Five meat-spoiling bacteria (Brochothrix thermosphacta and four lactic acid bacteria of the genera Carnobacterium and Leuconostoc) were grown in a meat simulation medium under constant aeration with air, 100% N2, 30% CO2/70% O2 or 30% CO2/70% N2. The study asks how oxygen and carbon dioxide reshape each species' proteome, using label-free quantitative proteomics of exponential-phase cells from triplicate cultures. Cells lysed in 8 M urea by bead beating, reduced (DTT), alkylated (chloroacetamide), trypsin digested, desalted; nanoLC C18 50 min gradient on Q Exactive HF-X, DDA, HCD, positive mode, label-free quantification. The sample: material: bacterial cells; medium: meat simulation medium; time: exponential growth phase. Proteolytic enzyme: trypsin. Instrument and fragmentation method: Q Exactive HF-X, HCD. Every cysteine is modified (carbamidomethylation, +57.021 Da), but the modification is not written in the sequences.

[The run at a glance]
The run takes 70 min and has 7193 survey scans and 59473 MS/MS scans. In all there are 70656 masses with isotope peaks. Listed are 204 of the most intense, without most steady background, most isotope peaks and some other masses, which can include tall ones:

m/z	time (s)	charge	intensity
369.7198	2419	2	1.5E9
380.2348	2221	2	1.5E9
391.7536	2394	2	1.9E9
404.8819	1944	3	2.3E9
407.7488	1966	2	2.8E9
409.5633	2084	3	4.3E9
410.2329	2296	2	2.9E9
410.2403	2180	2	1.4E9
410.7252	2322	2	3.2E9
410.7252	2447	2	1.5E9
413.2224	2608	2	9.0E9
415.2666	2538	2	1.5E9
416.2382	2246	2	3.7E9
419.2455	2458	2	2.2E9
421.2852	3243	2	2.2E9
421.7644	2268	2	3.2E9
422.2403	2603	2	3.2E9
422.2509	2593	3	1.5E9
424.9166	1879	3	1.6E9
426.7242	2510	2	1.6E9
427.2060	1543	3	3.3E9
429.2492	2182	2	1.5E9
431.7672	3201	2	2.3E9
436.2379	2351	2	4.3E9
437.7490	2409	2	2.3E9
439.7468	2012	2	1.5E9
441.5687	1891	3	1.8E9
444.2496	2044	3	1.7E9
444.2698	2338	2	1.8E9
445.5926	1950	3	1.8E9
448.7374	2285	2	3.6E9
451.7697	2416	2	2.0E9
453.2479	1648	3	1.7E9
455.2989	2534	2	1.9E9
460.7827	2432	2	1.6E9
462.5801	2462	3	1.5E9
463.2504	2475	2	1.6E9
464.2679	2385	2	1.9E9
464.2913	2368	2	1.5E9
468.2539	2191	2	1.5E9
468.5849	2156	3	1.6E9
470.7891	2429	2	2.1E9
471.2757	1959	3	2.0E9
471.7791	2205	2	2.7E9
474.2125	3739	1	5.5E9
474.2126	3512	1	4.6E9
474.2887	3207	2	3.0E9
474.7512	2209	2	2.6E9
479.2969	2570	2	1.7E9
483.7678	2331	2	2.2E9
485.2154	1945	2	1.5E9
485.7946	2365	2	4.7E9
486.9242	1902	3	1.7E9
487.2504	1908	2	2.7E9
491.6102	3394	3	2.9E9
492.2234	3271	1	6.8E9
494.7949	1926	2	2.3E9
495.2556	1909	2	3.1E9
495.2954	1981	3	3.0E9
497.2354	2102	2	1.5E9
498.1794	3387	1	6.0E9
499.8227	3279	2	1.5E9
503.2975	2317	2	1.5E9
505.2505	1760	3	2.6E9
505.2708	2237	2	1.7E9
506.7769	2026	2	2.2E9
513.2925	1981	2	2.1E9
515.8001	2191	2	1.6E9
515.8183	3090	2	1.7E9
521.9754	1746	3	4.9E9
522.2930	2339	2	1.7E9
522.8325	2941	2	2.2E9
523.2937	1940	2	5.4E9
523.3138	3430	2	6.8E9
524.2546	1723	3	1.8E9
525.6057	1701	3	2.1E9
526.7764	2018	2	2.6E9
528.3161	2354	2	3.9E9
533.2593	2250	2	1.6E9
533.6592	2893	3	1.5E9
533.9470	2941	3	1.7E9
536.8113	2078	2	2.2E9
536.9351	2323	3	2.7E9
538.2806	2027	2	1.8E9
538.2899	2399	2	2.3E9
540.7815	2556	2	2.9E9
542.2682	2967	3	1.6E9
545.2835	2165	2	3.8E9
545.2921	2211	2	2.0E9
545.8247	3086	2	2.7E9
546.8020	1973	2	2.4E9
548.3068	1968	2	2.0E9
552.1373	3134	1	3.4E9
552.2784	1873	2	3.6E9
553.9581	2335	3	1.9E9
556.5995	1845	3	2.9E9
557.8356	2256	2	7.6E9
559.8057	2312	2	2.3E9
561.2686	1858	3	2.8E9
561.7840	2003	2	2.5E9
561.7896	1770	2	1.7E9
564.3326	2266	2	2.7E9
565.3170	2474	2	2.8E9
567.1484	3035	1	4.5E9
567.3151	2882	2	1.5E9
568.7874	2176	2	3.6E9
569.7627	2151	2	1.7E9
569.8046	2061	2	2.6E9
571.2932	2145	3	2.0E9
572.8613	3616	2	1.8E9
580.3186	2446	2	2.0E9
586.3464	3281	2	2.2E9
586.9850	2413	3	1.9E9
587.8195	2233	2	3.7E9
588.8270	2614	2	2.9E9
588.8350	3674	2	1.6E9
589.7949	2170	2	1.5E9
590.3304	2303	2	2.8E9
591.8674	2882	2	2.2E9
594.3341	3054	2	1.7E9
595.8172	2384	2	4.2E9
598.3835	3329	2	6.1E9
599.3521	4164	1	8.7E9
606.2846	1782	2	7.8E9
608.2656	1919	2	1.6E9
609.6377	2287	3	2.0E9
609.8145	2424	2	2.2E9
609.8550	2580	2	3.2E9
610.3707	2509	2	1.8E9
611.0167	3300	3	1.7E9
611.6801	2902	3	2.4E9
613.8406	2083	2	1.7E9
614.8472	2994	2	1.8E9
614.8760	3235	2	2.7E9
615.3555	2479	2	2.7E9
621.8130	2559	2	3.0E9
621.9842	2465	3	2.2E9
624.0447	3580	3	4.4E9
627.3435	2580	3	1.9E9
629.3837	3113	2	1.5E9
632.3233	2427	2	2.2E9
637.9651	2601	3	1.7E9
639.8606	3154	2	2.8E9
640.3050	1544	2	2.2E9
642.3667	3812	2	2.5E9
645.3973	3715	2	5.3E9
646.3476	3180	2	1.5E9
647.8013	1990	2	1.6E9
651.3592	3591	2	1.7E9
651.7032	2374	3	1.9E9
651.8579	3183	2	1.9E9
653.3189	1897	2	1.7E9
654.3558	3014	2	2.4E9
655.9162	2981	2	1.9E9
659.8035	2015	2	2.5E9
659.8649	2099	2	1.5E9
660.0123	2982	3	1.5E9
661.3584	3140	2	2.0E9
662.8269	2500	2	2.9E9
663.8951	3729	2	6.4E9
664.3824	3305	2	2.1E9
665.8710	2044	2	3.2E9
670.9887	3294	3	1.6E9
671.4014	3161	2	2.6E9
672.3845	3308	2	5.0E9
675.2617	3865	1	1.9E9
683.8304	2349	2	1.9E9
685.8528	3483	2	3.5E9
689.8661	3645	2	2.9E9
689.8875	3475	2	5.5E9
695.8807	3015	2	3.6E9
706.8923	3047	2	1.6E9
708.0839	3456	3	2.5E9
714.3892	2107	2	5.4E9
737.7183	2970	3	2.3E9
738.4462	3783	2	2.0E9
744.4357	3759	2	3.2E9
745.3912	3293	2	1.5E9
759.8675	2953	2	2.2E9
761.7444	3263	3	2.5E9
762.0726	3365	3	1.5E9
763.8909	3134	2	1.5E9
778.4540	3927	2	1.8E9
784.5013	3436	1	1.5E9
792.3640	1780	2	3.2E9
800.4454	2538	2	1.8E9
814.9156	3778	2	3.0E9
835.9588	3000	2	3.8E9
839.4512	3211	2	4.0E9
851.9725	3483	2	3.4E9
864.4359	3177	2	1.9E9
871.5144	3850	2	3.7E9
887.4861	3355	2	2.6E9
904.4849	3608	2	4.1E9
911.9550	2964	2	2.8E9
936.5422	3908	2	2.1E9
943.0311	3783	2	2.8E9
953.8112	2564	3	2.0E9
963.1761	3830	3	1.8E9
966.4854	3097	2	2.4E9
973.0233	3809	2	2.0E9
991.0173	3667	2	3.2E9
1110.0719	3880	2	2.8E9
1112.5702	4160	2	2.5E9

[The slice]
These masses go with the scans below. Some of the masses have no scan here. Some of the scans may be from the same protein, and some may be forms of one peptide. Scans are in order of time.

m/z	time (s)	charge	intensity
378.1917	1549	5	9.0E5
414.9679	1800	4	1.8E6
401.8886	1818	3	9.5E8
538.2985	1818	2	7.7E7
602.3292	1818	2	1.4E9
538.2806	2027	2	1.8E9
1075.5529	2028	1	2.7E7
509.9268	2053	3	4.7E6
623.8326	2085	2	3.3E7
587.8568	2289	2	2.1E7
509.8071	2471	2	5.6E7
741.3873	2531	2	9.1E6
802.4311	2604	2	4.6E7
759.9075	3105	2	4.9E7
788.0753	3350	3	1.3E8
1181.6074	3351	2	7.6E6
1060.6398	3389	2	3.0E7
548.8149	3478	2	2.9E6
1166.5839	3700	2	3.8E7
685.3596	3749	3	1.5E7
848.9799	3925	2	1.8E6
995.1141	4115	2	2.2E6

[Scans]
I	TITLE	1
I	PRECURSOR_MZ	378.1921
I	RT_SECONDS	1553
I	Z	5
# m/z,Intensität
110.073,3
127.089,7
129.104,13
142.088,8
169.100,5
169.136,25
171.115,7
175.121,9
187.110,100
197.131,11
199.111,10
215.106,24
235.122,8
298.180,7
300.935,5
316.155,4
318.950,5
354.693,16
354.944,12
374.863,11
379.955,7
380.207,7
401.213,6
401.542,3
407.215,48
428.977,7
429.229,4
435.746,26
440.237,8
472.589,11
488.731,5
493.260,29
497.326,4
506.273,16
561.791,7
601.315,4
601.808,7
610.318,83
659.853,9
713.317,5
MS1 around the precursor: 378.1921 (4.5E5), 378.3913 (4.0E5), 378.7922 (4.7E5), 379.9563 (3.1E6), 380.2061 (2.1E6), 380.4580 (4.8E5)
Identified fragments: -
ID: no reliable match

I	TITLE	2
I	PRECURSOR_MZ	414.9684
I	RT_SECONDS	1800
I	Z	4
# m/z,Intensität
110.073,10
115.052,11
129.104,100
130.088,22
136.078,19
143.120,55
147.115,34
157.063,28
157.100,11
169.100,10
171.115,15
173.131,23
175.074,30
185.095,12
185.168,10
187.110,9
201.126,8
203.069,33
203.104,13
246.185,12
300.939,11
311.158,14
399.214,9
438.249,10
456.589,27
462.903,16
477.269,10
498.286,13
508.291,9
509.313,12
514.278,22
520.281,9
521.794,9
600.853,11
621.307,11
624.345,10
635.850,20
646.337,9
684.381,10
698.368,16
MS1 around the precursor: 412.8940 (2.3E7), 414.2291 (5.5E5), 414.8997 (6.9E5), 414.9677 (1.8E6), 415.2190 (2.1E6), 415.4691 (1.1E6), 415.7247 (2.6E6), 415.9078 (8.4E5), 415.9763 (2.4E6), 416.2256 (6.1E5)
Identified fragments:
- y1 +K, 147.115
- y4 +SFK, 509.313
- y5 +N[+0.9840], 624.345
- y11++, 635.850
- y12++ +P, 684.381
- y12+++, 456.589
- b2 +SD, 203.069
- y1-H2O, 129.104
- y1-NH3, 130.088
- a2, 175.074
- immonium Y, 136.078
ID: SDSPALNKGYN[+0.9840]SFKK (prob. 0.80); alternatively something else (prob. 0.20)
Source protein: Small ribosomal subunit protein uS12 (rpsL, A0A2R7ZU62), if the peptide is right

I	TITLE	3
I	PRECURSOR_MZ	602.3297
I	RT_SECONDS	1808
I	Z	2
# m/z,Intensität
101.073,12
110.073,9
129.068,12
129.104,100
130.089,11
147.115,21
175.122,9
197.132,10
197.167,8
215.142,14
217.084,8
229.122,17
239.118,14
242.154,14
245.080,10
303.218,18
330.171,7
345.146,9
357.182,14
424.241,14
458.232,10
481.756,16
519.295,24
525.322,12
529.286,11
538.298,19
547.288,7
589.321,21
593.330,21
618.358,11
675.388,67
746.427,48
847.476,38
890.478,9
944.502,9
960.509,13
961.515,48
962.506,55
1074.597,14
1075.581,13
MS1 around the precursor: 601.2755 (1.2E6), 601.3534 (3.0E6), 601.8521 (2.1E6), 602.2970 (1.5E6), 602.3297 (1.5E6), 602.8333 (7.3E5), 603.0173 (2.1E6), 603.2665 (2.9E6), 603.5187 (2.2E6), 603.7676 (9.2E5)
Identified fragments:
- y1 +K, 147.115
- y2 +R, 303.218
- y4 +TD, 519.295
- y6 +GV, 675.388
- y7 +A, 746.427
- y8 +T, 847.476
- y8++, 424.241
- y9 +D, 962.506
- y9++, 481.756
- y10 +L, 1075.581
- y10++, 538.298
- b2 +GA, 129.068
- b3 +L, 242.154
- b4 +D, 357.182
- b5 +T, 458.232
- y1-H2O, 129.104
- y1-NH3, 130.089
- y9-H2O, 944.502
- a2, 101.073
- internal DT, 217.084
- internal LD, 229.122
- internal LDT, 330.171
- internal DTAG, 345.146
ID: GALDTAGVTDRK (prob. 0.99)
Source protein: Small ribosomal subunit protein uS12 (rpsL, A0A2R7ZU62)

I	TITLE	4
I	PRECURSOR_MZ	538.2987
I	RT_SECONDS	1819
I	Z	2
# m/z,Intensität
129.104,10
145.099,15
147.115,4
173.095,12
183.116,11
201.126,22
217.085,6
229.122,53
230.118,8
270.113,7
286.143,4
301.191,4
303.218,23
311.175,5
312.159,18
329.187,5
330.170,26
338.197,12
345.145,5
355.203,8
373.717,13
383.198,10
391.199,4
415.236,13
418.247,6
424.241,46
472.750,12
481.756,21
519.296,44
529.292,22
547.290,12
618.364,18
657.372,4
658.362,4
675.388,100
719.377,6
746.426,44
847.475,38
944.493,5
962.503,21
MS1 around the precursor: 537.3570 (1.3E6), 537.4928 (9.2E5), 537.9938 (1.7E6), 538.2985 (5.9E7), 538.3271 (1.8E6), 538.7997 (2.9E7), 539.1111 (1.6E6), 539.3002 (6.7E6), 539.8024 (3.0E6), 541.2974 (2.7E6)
Relative to scan 3, the neutral mass is about 128.06 Da lighter. The two peak together, so the shorter may have broken off the longer in the ion source. The peaks in common include scan 3's y2, y4, y6, y7, y8, y8++, y9 and y9++. Shifted by that mass: scan 3's b4 to 229.122 (b2 here), b5 to 330.170 (b3 here).
Identified fragments:
- y1 +K, 147.115
- y2 +R, 303.218
- y3 +D, 418.247
- y4 +T, 519.296
- y5 +V, 618.364
- y6 +G, 675.388
- y6++, 338.197
- y7 +A, 746.426
- y7++, 373.717
- y8 +T, 847.475
- y8++, 424.241
- y9 +D, 962.503
- y9++, 481.756
- b2 +LD, 229.122
- b3 +T, 330.170
- y1-H2O, 129.104
- y6-H2O, 657.372
- y6-NH3, 658.362
- y8-H2O++, 415.236
- y9-H2O, 944.493
- y9-H2O++, 472.750
- b3-H2O, 312.159
- b4-H2O, 383.198
- a2, 201.126
- prec-H2O++, 529.292
- internal TA-CO, 145.099
- internal TA, 173.095
- internal DT, 217.085
- internal TAG, 230.118
- internal TAGV, 329.187
- internal DTAG, 345.145
ID: LDTAGVTDRK (prob. 0.99)
Source protein: Small ribosomal subunit protein uS12 (rpsL, A0A2R7ZU62)

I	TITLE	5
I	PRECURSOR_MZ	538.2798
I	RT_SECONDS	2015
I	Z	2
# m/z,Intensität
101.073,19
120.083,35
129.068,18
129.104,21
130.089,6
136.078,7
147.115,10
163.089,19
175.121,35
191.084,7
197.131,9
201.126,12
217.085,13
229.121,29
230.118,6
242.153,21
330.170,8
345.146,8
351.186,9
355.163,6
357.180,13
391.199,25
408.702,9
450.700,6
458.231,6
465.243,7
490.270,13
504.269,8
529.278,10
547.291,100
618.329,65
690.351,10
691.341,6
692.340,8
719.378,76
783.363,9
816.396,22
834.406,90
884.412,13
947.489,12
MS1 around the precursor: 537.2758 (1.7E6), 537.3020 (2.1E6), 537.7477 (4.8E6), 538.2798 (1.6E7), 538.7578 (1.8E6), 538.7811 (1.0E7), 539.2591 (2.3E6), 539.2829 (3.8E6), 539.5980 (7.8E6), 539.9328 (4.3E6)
Relative to scan 3, this peptide measures about 128.10 Da lighter. The peaks in common include that scan's b2, b3, b4 and b5. Moved by the same mass: scan 3's y2 to 175.121 (y1 here), y4 to 391.199 (y3 here), y6 to 547.291 (y5 here), y7 to 618.329 (y6 here), y8 to 719.378 (y7 here).
Identified fragments:
- y1 +R, 175.121
- y3 +TD, 391.199
- y4 +V, 490.270
- y5 +G, 547.291
- y6 +A, 618.329
- y7 +T, 719.378
- y8 +D, 834.406
- y9 +L, 947.489
- b2 +GA, 129.068
- b3 +L, 242.153
- b4 +D, 357.180
- b5 +T, 458.231
- y5-H2O, 529.278
- y7-H2O++, 351.186
- y8-H2O, 816.396
- y8-H2O++, 408.702
- y9-H2O++, 465.243
- a2, 101.073
- internal VT, 201.126
- internal DT, 217.085
- internal LD, 229.121
- internal TAG, 230.118
- internal LDT, 330.170
- internal DTAG, 345.146
ID: GALDTAGVTDR (prob. 0.99)
Source protein: Small ribosomal subunit protein uS12 (rpsL, A0A2R7ZU62)

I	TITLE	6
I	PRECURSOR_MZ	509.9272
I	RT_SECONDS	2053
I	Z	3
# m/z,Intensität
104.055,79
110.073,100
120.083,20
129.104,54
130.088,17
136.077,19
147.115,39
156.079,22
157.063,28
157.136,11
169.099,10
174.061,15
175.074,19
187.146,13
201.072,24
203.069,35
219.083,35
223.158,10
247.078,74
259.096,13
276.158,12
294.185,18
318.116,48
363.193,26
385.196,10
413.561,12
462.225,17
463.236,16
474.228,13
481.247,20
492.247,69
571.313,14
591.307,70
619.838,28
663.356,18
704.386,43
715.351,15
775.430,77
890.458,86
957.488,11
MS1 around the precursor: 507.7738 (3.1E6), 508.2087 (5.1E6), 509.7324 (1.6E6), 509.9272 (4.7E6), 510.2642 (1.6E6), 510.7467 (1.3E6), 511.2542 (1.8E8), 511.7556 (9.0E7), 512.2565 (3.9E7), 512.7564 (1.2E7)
Identified fragments:
- y1 +K, 147.115
- y2 +F, 294.185
- y6, 715.351
- y8 +NK, 957.488
- y10++ +AL, 571.313
- y11++ +P, 619.838
- y11+++, 413.561
- y12++ +S, 663.356
- b2 +SD, 203.069
- y1-H2O, 129.104
- y1-NH3, 130.088
- a2, 175.074
- internal NKGY, 463.236
- immonium F, 120.083
- immonium Y, 136.077
ID: SDSPALNKGYNSFK (prob. 0.99)
Source protein: Small ribosomal subunit protein uS12 (rpsL, A0A2R7ZU62)

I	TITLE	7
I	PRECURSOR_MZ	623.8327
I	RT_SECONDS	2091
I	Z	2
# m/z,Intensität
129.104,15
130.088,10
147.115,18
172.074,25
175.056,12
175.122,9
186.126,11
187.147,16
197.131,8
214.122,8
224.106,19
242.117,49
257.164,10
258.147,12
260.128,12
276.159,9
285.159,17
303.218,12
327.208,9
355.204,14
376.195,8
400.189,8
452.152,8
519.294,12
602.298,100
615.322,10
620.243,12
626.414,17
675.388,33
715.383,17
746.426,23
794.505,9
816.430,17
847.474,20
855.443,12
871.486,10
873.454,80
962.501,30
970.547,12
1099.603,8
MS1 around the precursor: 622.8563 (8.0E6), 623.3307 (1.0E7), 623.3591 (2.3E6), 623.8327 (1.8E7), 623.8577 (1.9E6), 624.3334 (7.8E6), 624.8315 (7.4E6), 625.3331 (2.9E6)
Against scan 3, this peptide measures about 43.01 Da heavier. Shared peaks include scan 3's y1, y2, y4, y6, y7, y8 and y9. Shifted by that mass: scan 3's b2 to 172.074, b3 to 285.159, b4 to 400.189.
Identified fragments:
- y1 +K, 147.115
- y2 +R, 303.218
- y4 +TD, 519.294
- y6 +GV, 675.388
- y7 +A, 746.426
- y8 +T, 847.474
- y9 +D, 962.501
- b2 +[+43.0058]-GA, 172.074
- b3 +L, 285.159
- b4 +D, 400.189
- y1-H2O, 129.104
- y1-NH3, 130.088
- a3, 257.164
- prec-NH3++, 615.322
- internal GVT, 258.147
ID: [+43.0058]-GALDTAGVTDRK (prob. 0.85); alternatively something else (prob. 0.15)
Source protein: Small ribosomal subunit protein uS12 (rpsL, A0A2R7ZU62)

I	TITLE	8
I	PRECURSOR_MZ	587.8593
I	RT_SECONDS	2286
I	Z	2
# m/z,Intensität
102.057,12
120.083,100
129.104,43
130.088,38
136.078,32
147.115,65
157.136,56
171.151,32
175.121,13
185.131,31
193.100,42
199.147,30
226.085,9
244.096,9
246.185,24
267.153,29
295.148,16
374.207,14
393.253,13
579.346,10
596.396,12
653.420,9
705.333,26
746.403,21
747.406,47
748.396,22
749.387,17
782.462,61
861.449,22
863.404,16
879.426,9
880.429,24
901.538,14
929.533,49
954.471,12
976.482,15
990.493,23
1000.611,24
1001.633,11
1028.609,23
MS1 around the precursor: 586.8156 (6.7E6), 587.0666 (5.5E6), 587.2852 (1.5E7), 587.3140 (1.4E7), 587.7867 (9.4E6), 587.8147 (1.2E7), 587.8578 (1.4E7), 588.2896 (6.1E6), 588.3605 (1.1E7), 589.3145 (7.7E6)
Identified fragments:
- y1 +K, 147.115
- y2 +V, 246.185
- y3 +F, 393.253
- b5, 596.396
- b6 +G, 653.420
- b7 +E, 782.462
- b8 +F, 929.533
- b9 +V, 1028.609
- y1-H2O, 129.104
- y1-NH3, 130.088
- a8, 901.538
- a9, 1000.611
- prec-NH3++, 579.346
- immonium E, 102.057
- immonium F, 120.083
ID: RLVVQGEFVK (prob. 0.99)
Source protein: Class A sortase (CKN69_08945, A0A2R7ZVL6)

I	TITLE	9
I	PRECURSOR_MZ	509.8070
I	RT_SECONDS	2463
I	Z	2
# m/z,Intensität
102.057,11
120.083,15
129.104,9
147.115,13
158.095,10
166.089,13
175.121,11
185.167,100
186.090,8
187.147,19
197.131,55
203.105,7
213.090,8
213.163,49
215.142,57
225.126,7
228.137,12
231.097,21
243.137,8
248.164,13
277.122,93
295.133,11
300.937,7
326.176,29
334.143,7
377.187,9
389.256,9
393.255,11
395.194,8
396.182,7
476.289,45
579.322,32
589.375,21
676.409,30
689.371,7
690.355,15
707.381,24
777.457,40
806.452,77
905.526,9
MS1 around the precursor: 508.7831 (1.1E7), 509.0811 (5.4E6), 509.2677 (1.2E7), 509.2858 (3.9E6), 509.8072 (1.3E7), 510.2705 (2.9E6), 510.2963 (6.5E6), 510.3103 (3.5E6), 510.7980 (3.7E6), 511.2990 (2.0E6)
Identified fragments:
- y1 +K, 147.115
- y3 +FV, 393.255
- y5 +GE, 579.322
- y6 +Q, 707.381
- y7 +V, 806.452
- y8 +V, 905.526
- b2 +LV, 213.163
- y1-H2O, 129.104
- y6-H2O, 689.371
- y6-NH3, 690.355
- a2, 185.167
- internal GEF, 334.143
- immonium E, 102.057
- immonium F, 120.083
ID: LVVQGEFVK (prob. 0.99)
Source protein: Class A sortase (CKN69_08945, A0A2R7ZVL6)
Probably mixed in: ELTSLSTIR/2 at m/z 510.30, with y1 175.121, b2 243.137, y3 389.256, y4 476.289, y5 589.375, y6 676.409, y7 777.457

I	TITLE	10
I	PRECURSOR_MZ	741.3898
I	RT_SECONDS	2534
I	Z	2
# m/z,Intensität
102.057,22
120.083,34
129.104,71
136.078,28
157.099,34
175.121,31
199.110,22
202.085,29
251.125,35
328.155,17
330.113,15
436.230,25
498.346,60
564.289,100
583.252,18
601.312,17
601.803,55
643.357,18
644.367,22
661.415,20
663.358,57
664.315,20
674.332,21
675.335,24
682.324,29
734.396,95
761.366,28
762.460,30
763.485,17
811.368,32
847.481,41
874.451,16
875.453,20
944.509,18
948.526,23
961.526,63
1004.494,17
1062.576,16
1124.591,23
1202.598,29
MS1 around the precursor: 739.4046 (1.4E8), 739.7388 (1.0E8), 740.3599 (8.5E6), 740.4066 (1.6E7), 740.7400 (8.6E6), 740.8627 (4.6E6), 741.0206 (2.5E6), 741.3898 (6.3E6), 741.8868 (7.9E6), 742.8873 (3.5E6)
Identified fragments:
- y4, 436.230
- y6 +GA, 564.289
- y7 +V, 663.358
- y8 +A, 734.396
- y9 +L, 847.481
- y10 +N, 961.526
- y11 +Y, 1124.591
- b2 +GV, 157.099
- a2, 129.104
- internal SN, 202.085
- immonium Y, 136.078
ID: GVSNYNLAVGAGTMK (prob. 0.90)
Source protein: Class A sortase (CKN69_08945, A0A2R7ZVL6)

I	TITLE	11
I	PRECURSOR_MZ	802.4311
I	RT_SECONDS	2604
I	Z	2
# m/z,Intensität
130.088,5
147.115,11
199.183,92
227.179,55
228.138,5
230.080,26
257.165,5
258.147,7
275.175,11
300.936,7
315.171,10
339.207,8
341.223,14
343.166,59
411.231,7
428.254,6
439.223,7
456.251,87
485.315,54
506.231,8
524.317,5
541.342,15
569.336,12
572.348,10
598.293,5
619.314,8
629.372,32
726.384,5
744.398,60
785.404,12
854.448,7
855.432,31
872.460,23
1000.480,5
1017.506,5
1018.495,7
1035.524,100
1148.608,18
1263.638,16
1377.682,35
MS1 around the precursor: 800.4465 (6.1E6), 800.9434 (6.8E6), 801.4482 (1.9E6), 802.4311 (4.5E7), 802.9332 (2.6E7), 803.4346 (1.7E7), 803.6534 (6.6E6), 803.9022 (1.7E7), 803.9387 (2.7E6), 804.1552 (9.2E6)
Identified fragments:
- y1 +K, 147.115
- y9, 1035.524
- y10 +L, 1148.608
- y11 +D, 1263.638
- y12 +N, 1377.682
- b2 +II, 227.179
- b3 +N, 341.223
- b4 +D, 456.251
- b5 +L, 569.336
- y1-NH3, 130.088
- y9-H2O, 1017.506
- y9-NH3, 1018.495
- b4-NH3, 439.223
- a2, 199.183
- a4, 428.254
- a5, 541.342
- internal IN, 228.138
- internal ND, 230.080
- internal IND, 343.166
ID: IINDLAEQEGNIFK (prob. 0.90)
Source protein: Putative transcriptional regulator (BTBSAS_20146, A0A2X0QI55, Brochothrix thermosphacta)

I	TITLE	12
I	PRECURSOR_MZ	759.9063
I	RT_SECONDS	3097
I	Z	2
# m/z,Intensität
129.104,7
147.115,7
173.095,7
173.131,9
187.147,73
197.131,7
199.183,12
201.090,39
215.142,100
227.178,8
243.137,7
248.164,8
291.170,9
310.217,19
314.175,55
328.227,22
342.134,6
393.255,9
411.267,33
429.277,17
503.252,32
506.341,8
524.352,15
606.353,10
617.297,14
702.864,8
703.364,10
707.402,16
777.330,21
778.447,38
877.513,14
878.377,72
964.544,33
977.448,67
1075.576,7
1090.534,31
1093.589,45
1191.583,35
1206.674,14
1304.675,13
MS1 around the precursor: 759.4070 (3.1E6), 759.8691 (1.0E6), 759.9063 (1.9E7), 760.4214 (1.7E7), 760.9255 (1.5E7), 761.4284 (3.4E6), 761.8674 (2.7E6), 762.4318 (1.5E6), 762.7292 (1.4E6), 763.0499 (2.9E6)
Identified fragments:
- y1 +K, 147.115
- y3 +GS, 291.170
- y5 +PD, 503.252
- y6 +N, 617.297
- y7 +C, 777.330
- y8 +T, 878.377
- y9 +V, 977.448
- y10 +L, 1090.534
- y11 +T, 1191.583
- y12 +L, 1304.675
- b2 +TL, 215.142
- b3 +L, 328.227
- b4 +T, 429.277
- y1-H2O, 129.104
- b2-H2O, 197.131
- b3-H2O, 310.217
- b4-H2O, 411.267
- b5-H2O, 524.352
- a2, 187.147
- internal LL-CO, 199.183
- internal LL, 227.178
ID: TLLTLVTCNPDGSK (prob. 0.99)
Source protein: Class A sortase (CKN69_08945, A0A2R7ZVL6)
Probably mixed in: AELIESVATSTGLTK/2 at m/z 760.43, with b2 201.090, y2 248.164, b3 314.175, y6 606.353, y7 707.402, y8 778.447, y9 877.513, y10 964.544, y11 1093.589, y12 1206.674

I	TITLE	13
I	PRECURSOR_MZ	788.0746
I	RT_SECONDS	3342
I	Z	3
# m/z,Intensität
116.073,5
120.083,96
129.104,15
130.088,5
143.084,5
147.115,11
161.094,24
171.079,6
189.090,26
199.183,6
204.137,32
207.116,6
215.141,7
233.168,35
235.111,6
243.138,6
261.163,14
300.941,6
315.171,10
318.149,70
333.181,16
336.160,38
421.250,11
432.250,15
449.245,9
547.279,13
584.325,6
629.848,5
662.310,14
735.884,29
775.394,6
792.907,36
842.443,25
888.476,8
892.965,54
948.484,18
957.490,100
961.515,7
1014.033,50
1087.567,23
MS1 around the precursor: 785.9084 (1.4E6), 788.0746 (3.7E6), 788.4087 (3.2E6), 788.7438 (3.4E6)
Identified fragments:
- y1 +K, 147.115
- y2 +G, 204.137
- y3 +E, 333.181
- y4 +V, 432.250
- y5 +D, 547.279
- y6 +D, 662.310
- y7 +I, 775.394
- y8 +L, 888.476
- y11++ +RVD, 629.848
- y13++ +PD, 735.884
- y14++ +N, 792.907
- y15++ +V, 842.443
- y16++ +T, 892.965
- y17++ +E, 957.490
- y18++ +I, 1014.033
- y19++ +F, 1087.567
- b2 +TS, 189.090
- b3 +F, 336.160
- b4 +I, 449.245
- y1-H2O, 129.104
- y1-NH3, 130.088
- y3-H2O, 315.171
- y17-H2O++, 948.484
- b2-H2O, 171.079
- b3-H2O, 318.149
- a2, 161.094
- a4, 421.250
- internal SF-CO, 207.116
- internal IE-CO, 215.141
- internal FI-CO, 233.168
- internal SF, 235.111
- internal IE, 243.138
- internal FI, 261.163
- immonium F, 120.083
ID: TSFIETVNPDRVDLIDDVEGK (prob. 0.99)
Source protein: Class A sortase (CKN69_08945, A0A2R7ZVL6)

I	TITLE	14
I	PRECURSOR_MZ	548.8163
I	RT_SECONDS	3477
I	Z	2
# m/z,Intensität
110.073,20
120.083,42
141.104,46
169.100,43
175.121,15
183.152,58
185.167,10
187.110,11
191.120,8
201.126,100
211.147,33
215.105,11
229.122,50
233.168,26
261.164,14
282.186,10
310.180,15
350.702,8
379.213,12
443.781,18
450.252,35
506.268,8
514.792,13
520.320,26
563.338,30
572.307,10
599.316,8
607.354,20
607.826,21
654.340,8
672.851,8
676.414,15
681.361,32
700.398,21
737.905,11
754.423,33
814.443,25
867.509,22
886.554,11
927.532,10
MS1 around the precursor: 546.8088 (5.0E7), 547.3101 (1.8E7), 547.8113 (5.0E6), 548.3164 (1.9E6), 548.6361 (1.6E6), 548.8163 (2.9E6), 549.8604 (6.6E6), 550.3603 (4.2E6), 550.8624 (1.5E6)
Identified fragments:
- y2 +YK, 310.180
- y4 +PL, 520.320
- y5 +S, 607.354
- y6 +F, 754.423
- y7 +L, 867.509
- b2 +DL, 229.122
- a2, 201.126
- immonium F, 120.083
ID: DLLFSPLYK selected as M+1 (prob. 0.99)
Source protein: Class A sortase (CKN69_08945, A0A2R7ZVL6)

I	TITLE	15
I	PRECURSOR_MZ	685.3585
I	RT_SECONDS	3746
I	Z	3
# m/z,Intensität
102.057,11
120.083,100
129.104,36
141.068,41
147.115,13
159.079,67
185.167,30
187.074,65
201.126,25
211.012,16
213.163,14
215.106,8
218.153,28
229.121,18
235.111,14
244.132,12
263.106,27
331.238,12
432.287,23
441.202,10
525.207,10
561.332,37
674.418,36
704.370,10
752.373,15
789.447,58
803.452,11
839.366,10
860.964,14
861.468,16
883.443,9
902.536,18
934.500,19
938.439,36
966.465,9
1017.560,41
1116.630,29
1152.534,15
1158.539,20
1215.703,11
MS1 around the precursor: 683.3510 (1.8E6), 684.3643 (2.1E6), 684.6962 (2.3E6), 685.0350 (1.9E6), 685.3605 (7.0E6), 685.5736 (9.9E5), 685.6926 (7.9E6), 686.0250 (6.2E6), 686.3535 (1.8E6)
Identified fragments:
- y1 +K, 147.115
- y2 +A, 218.153
- y3 +I, 331.238
- y4 +T, 432.287
- y5 +E, 561.332
- y6 +L, 674.418
- y7 +D, 789.447
- y8 +L, 902.536
- y9 +D, 1017.560
- y10 +V, 1116.630
- y11 +V, 1215.703
- y14++ +FDK, 803.452
- y15++ +D, 860.964
- y16++ +F, 934.500
- b2 +GE, 187.074
- b7, 839.366
- b8 +V, 938.439
- b10 +VD, 1152.534
- y1-H2O, 129.104
- y2-NH3, 201.126
- a2, 159.079
- internal VD, 215.106
- internal DL, 229.121
- internal FD-CO, 235.111
- internal DK, 244.132
- internal FD, 263.106
- internal FDFD, 525.207
- immonium E, 102.057
- immonium F, 120.083
- y15++ iso1, 861.468
ID: GEFDFDKVVDLDLETIAK (prob. 0.99)
Source protein: Class A sortase (CKN69_08945, A0A2R7ZVL6)

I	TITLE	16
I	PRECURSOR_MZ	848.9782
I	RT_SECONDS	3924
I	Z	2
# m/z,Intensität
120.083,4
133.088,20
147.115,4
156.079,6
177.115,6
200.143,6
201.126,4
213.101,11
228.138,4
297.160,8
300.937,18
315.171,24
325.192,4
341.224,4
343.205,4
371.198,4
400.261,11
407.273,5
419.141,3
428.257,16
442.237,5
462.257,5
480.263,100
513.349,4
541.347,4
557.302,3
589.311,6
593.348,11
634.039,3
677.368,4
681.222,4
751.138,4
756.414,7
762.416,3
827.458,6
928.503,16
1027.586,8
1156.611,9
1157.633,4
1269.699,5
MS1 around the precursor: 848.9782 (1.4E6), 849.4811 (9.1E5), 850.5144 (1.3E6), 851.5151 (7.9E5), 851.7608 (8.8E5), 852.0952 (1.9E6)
Identified fragments:
- y1 +H, 156.079
- y2 +G, 213.101
- y5 +PGI, 480.263
- y6 +I, 593.348
- y7 +Y, 756.414
- y8 +A, 827.458
- y9 +T, 928.503
- y11 +EV, 1156.611
- y12 +L, 1269.699
- b2 +LS, 201.126
- b3 +N, 315.171
- b4 +L, 428.257
- b5 +L, 541.347
- b3-H2O, 297.160
- a4, 400.261
- a5, 513.349
- internal NL-CO, 200.143
- internal NL, 228.138
- internal PGIG, 325.192
- internal NLL, 341.224
ID: LSNLLEVTAYIPGIGH (prob. 0.99)
Source protein: Small ribosomal subunit protein uS12 (rpsL, A0A2R7ZU62)

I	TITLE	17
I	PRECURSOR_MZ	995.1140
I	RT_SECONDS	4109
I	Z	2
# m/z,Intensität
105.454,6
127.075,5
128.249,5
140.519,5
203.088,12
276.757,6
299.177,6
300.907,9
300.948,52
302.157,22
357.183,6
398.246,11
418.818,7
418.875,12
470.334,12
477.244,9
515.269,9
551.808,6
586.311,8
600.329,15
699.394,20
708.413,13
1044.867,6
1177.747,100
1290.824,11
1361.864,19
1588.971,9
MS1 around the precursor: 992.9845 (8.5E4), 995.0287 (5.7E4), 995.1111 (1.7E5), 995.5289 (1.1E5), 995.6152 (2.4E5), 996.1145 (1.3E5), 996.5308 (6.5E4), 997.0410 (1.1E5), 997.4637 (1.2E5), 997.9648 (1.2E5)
Identified fragments:
- y4, 470.334
- y11, 1177.747
- y12 +I, 1290.824
- y13 +A, 1361.864
- y16 +GGI, 1588.971
- b2 +MA, 203.088
- b3 +V, 302.157
- b6 +VGG, 515.269
- b8 +IA, 699.394
ID: MAVVGGIAIPGVNINLPIIK (prob. 0.90)
Source protein: Class A sortase (CKN69_08945, A0A2R7ZVL6)

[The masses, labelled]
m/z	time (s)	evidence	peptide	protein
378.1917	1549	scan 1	not assigned	-
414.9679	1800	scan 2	SDSPALNKGYN[+0.9840]SFKK (uncertain)	rpsL, if the peptide is right
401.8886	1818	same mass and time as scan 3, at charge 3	GALDTAGVTDRK	rpsL
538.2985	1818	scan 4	LDTAGVTDRK	rpsL
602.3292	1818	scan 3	GALDTAGVTDRK	rpsL
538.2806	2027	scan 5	GALDTAGVTDR	rpsL
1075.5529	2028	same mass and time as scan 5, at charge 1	GALDTAGVTDR	rpsL
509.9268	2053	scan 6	SDSPALNKGYNSFK	rpsL
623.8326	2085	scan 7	[+43.0058]-GALDTAGVTDRK	rpsL
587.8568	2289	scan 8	RLVVQGEFVK	Class A sortase (A0A2R7ZVL6)
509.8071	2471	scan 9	LVVQGEFVK	Class A sortase (A0A2R7ZVL6)
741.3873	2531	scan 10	GVSNYNLAVGAGTMK	Class A sortase (A0A2R7ZVL6)
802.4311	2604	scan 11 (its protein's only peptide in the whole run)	IINDLAEQEGNIFK	Putative transcriptional regulator (A0A2X0QI55) (rests on one peptide)
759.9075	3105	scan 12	TLLTLVTCNPDGSK	Class A sortase (A0A2R7ZVL6)
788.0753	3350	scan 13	TSFIETVNPDRVDLIDDVEGK	Class A sortase (A0A2R7ZVL6)
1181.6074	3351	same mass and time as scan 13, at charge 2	TSFIETVNPDRVDLIDDVEGK	Class A sortase (A0A2R7ZVL6)
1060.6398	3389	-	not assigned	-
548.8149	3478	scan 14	DLLFSPLYK selected as M+1	Class A sortase (A0A2R7ZVL6)
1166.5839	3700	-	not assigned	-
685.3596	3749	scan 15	GEFDFDKVVDLDLETIAK	Class A sortase (A0A2R7ZVL6)
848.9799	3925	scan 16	LSNLLEVTAYIPGIGH	rpsL
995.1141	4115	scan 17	MAVVGGIAIPGVNINLPIIK	Class A sortase (A0A2R7ZVL6)

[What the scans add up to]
- Scans 3, 4, 5, 6, 7 and 16: 5 peptides of Small ribosomal subunit protein uS12 (rpsL, A0A2R7ZU62). These scans cover residues 19-32, 70-85 and 113-124 of its 137 residues. Scan 2 may belong here too.
- Scans 8, 9, 10, 12, 13, 14, 15 and 17: 8 peptides of Class A sortase (CKN69_08945, A0A2R7ZVL6). These scans cover residues 65-82, 90-124, 145-153 and 173-217 of its 240 residues.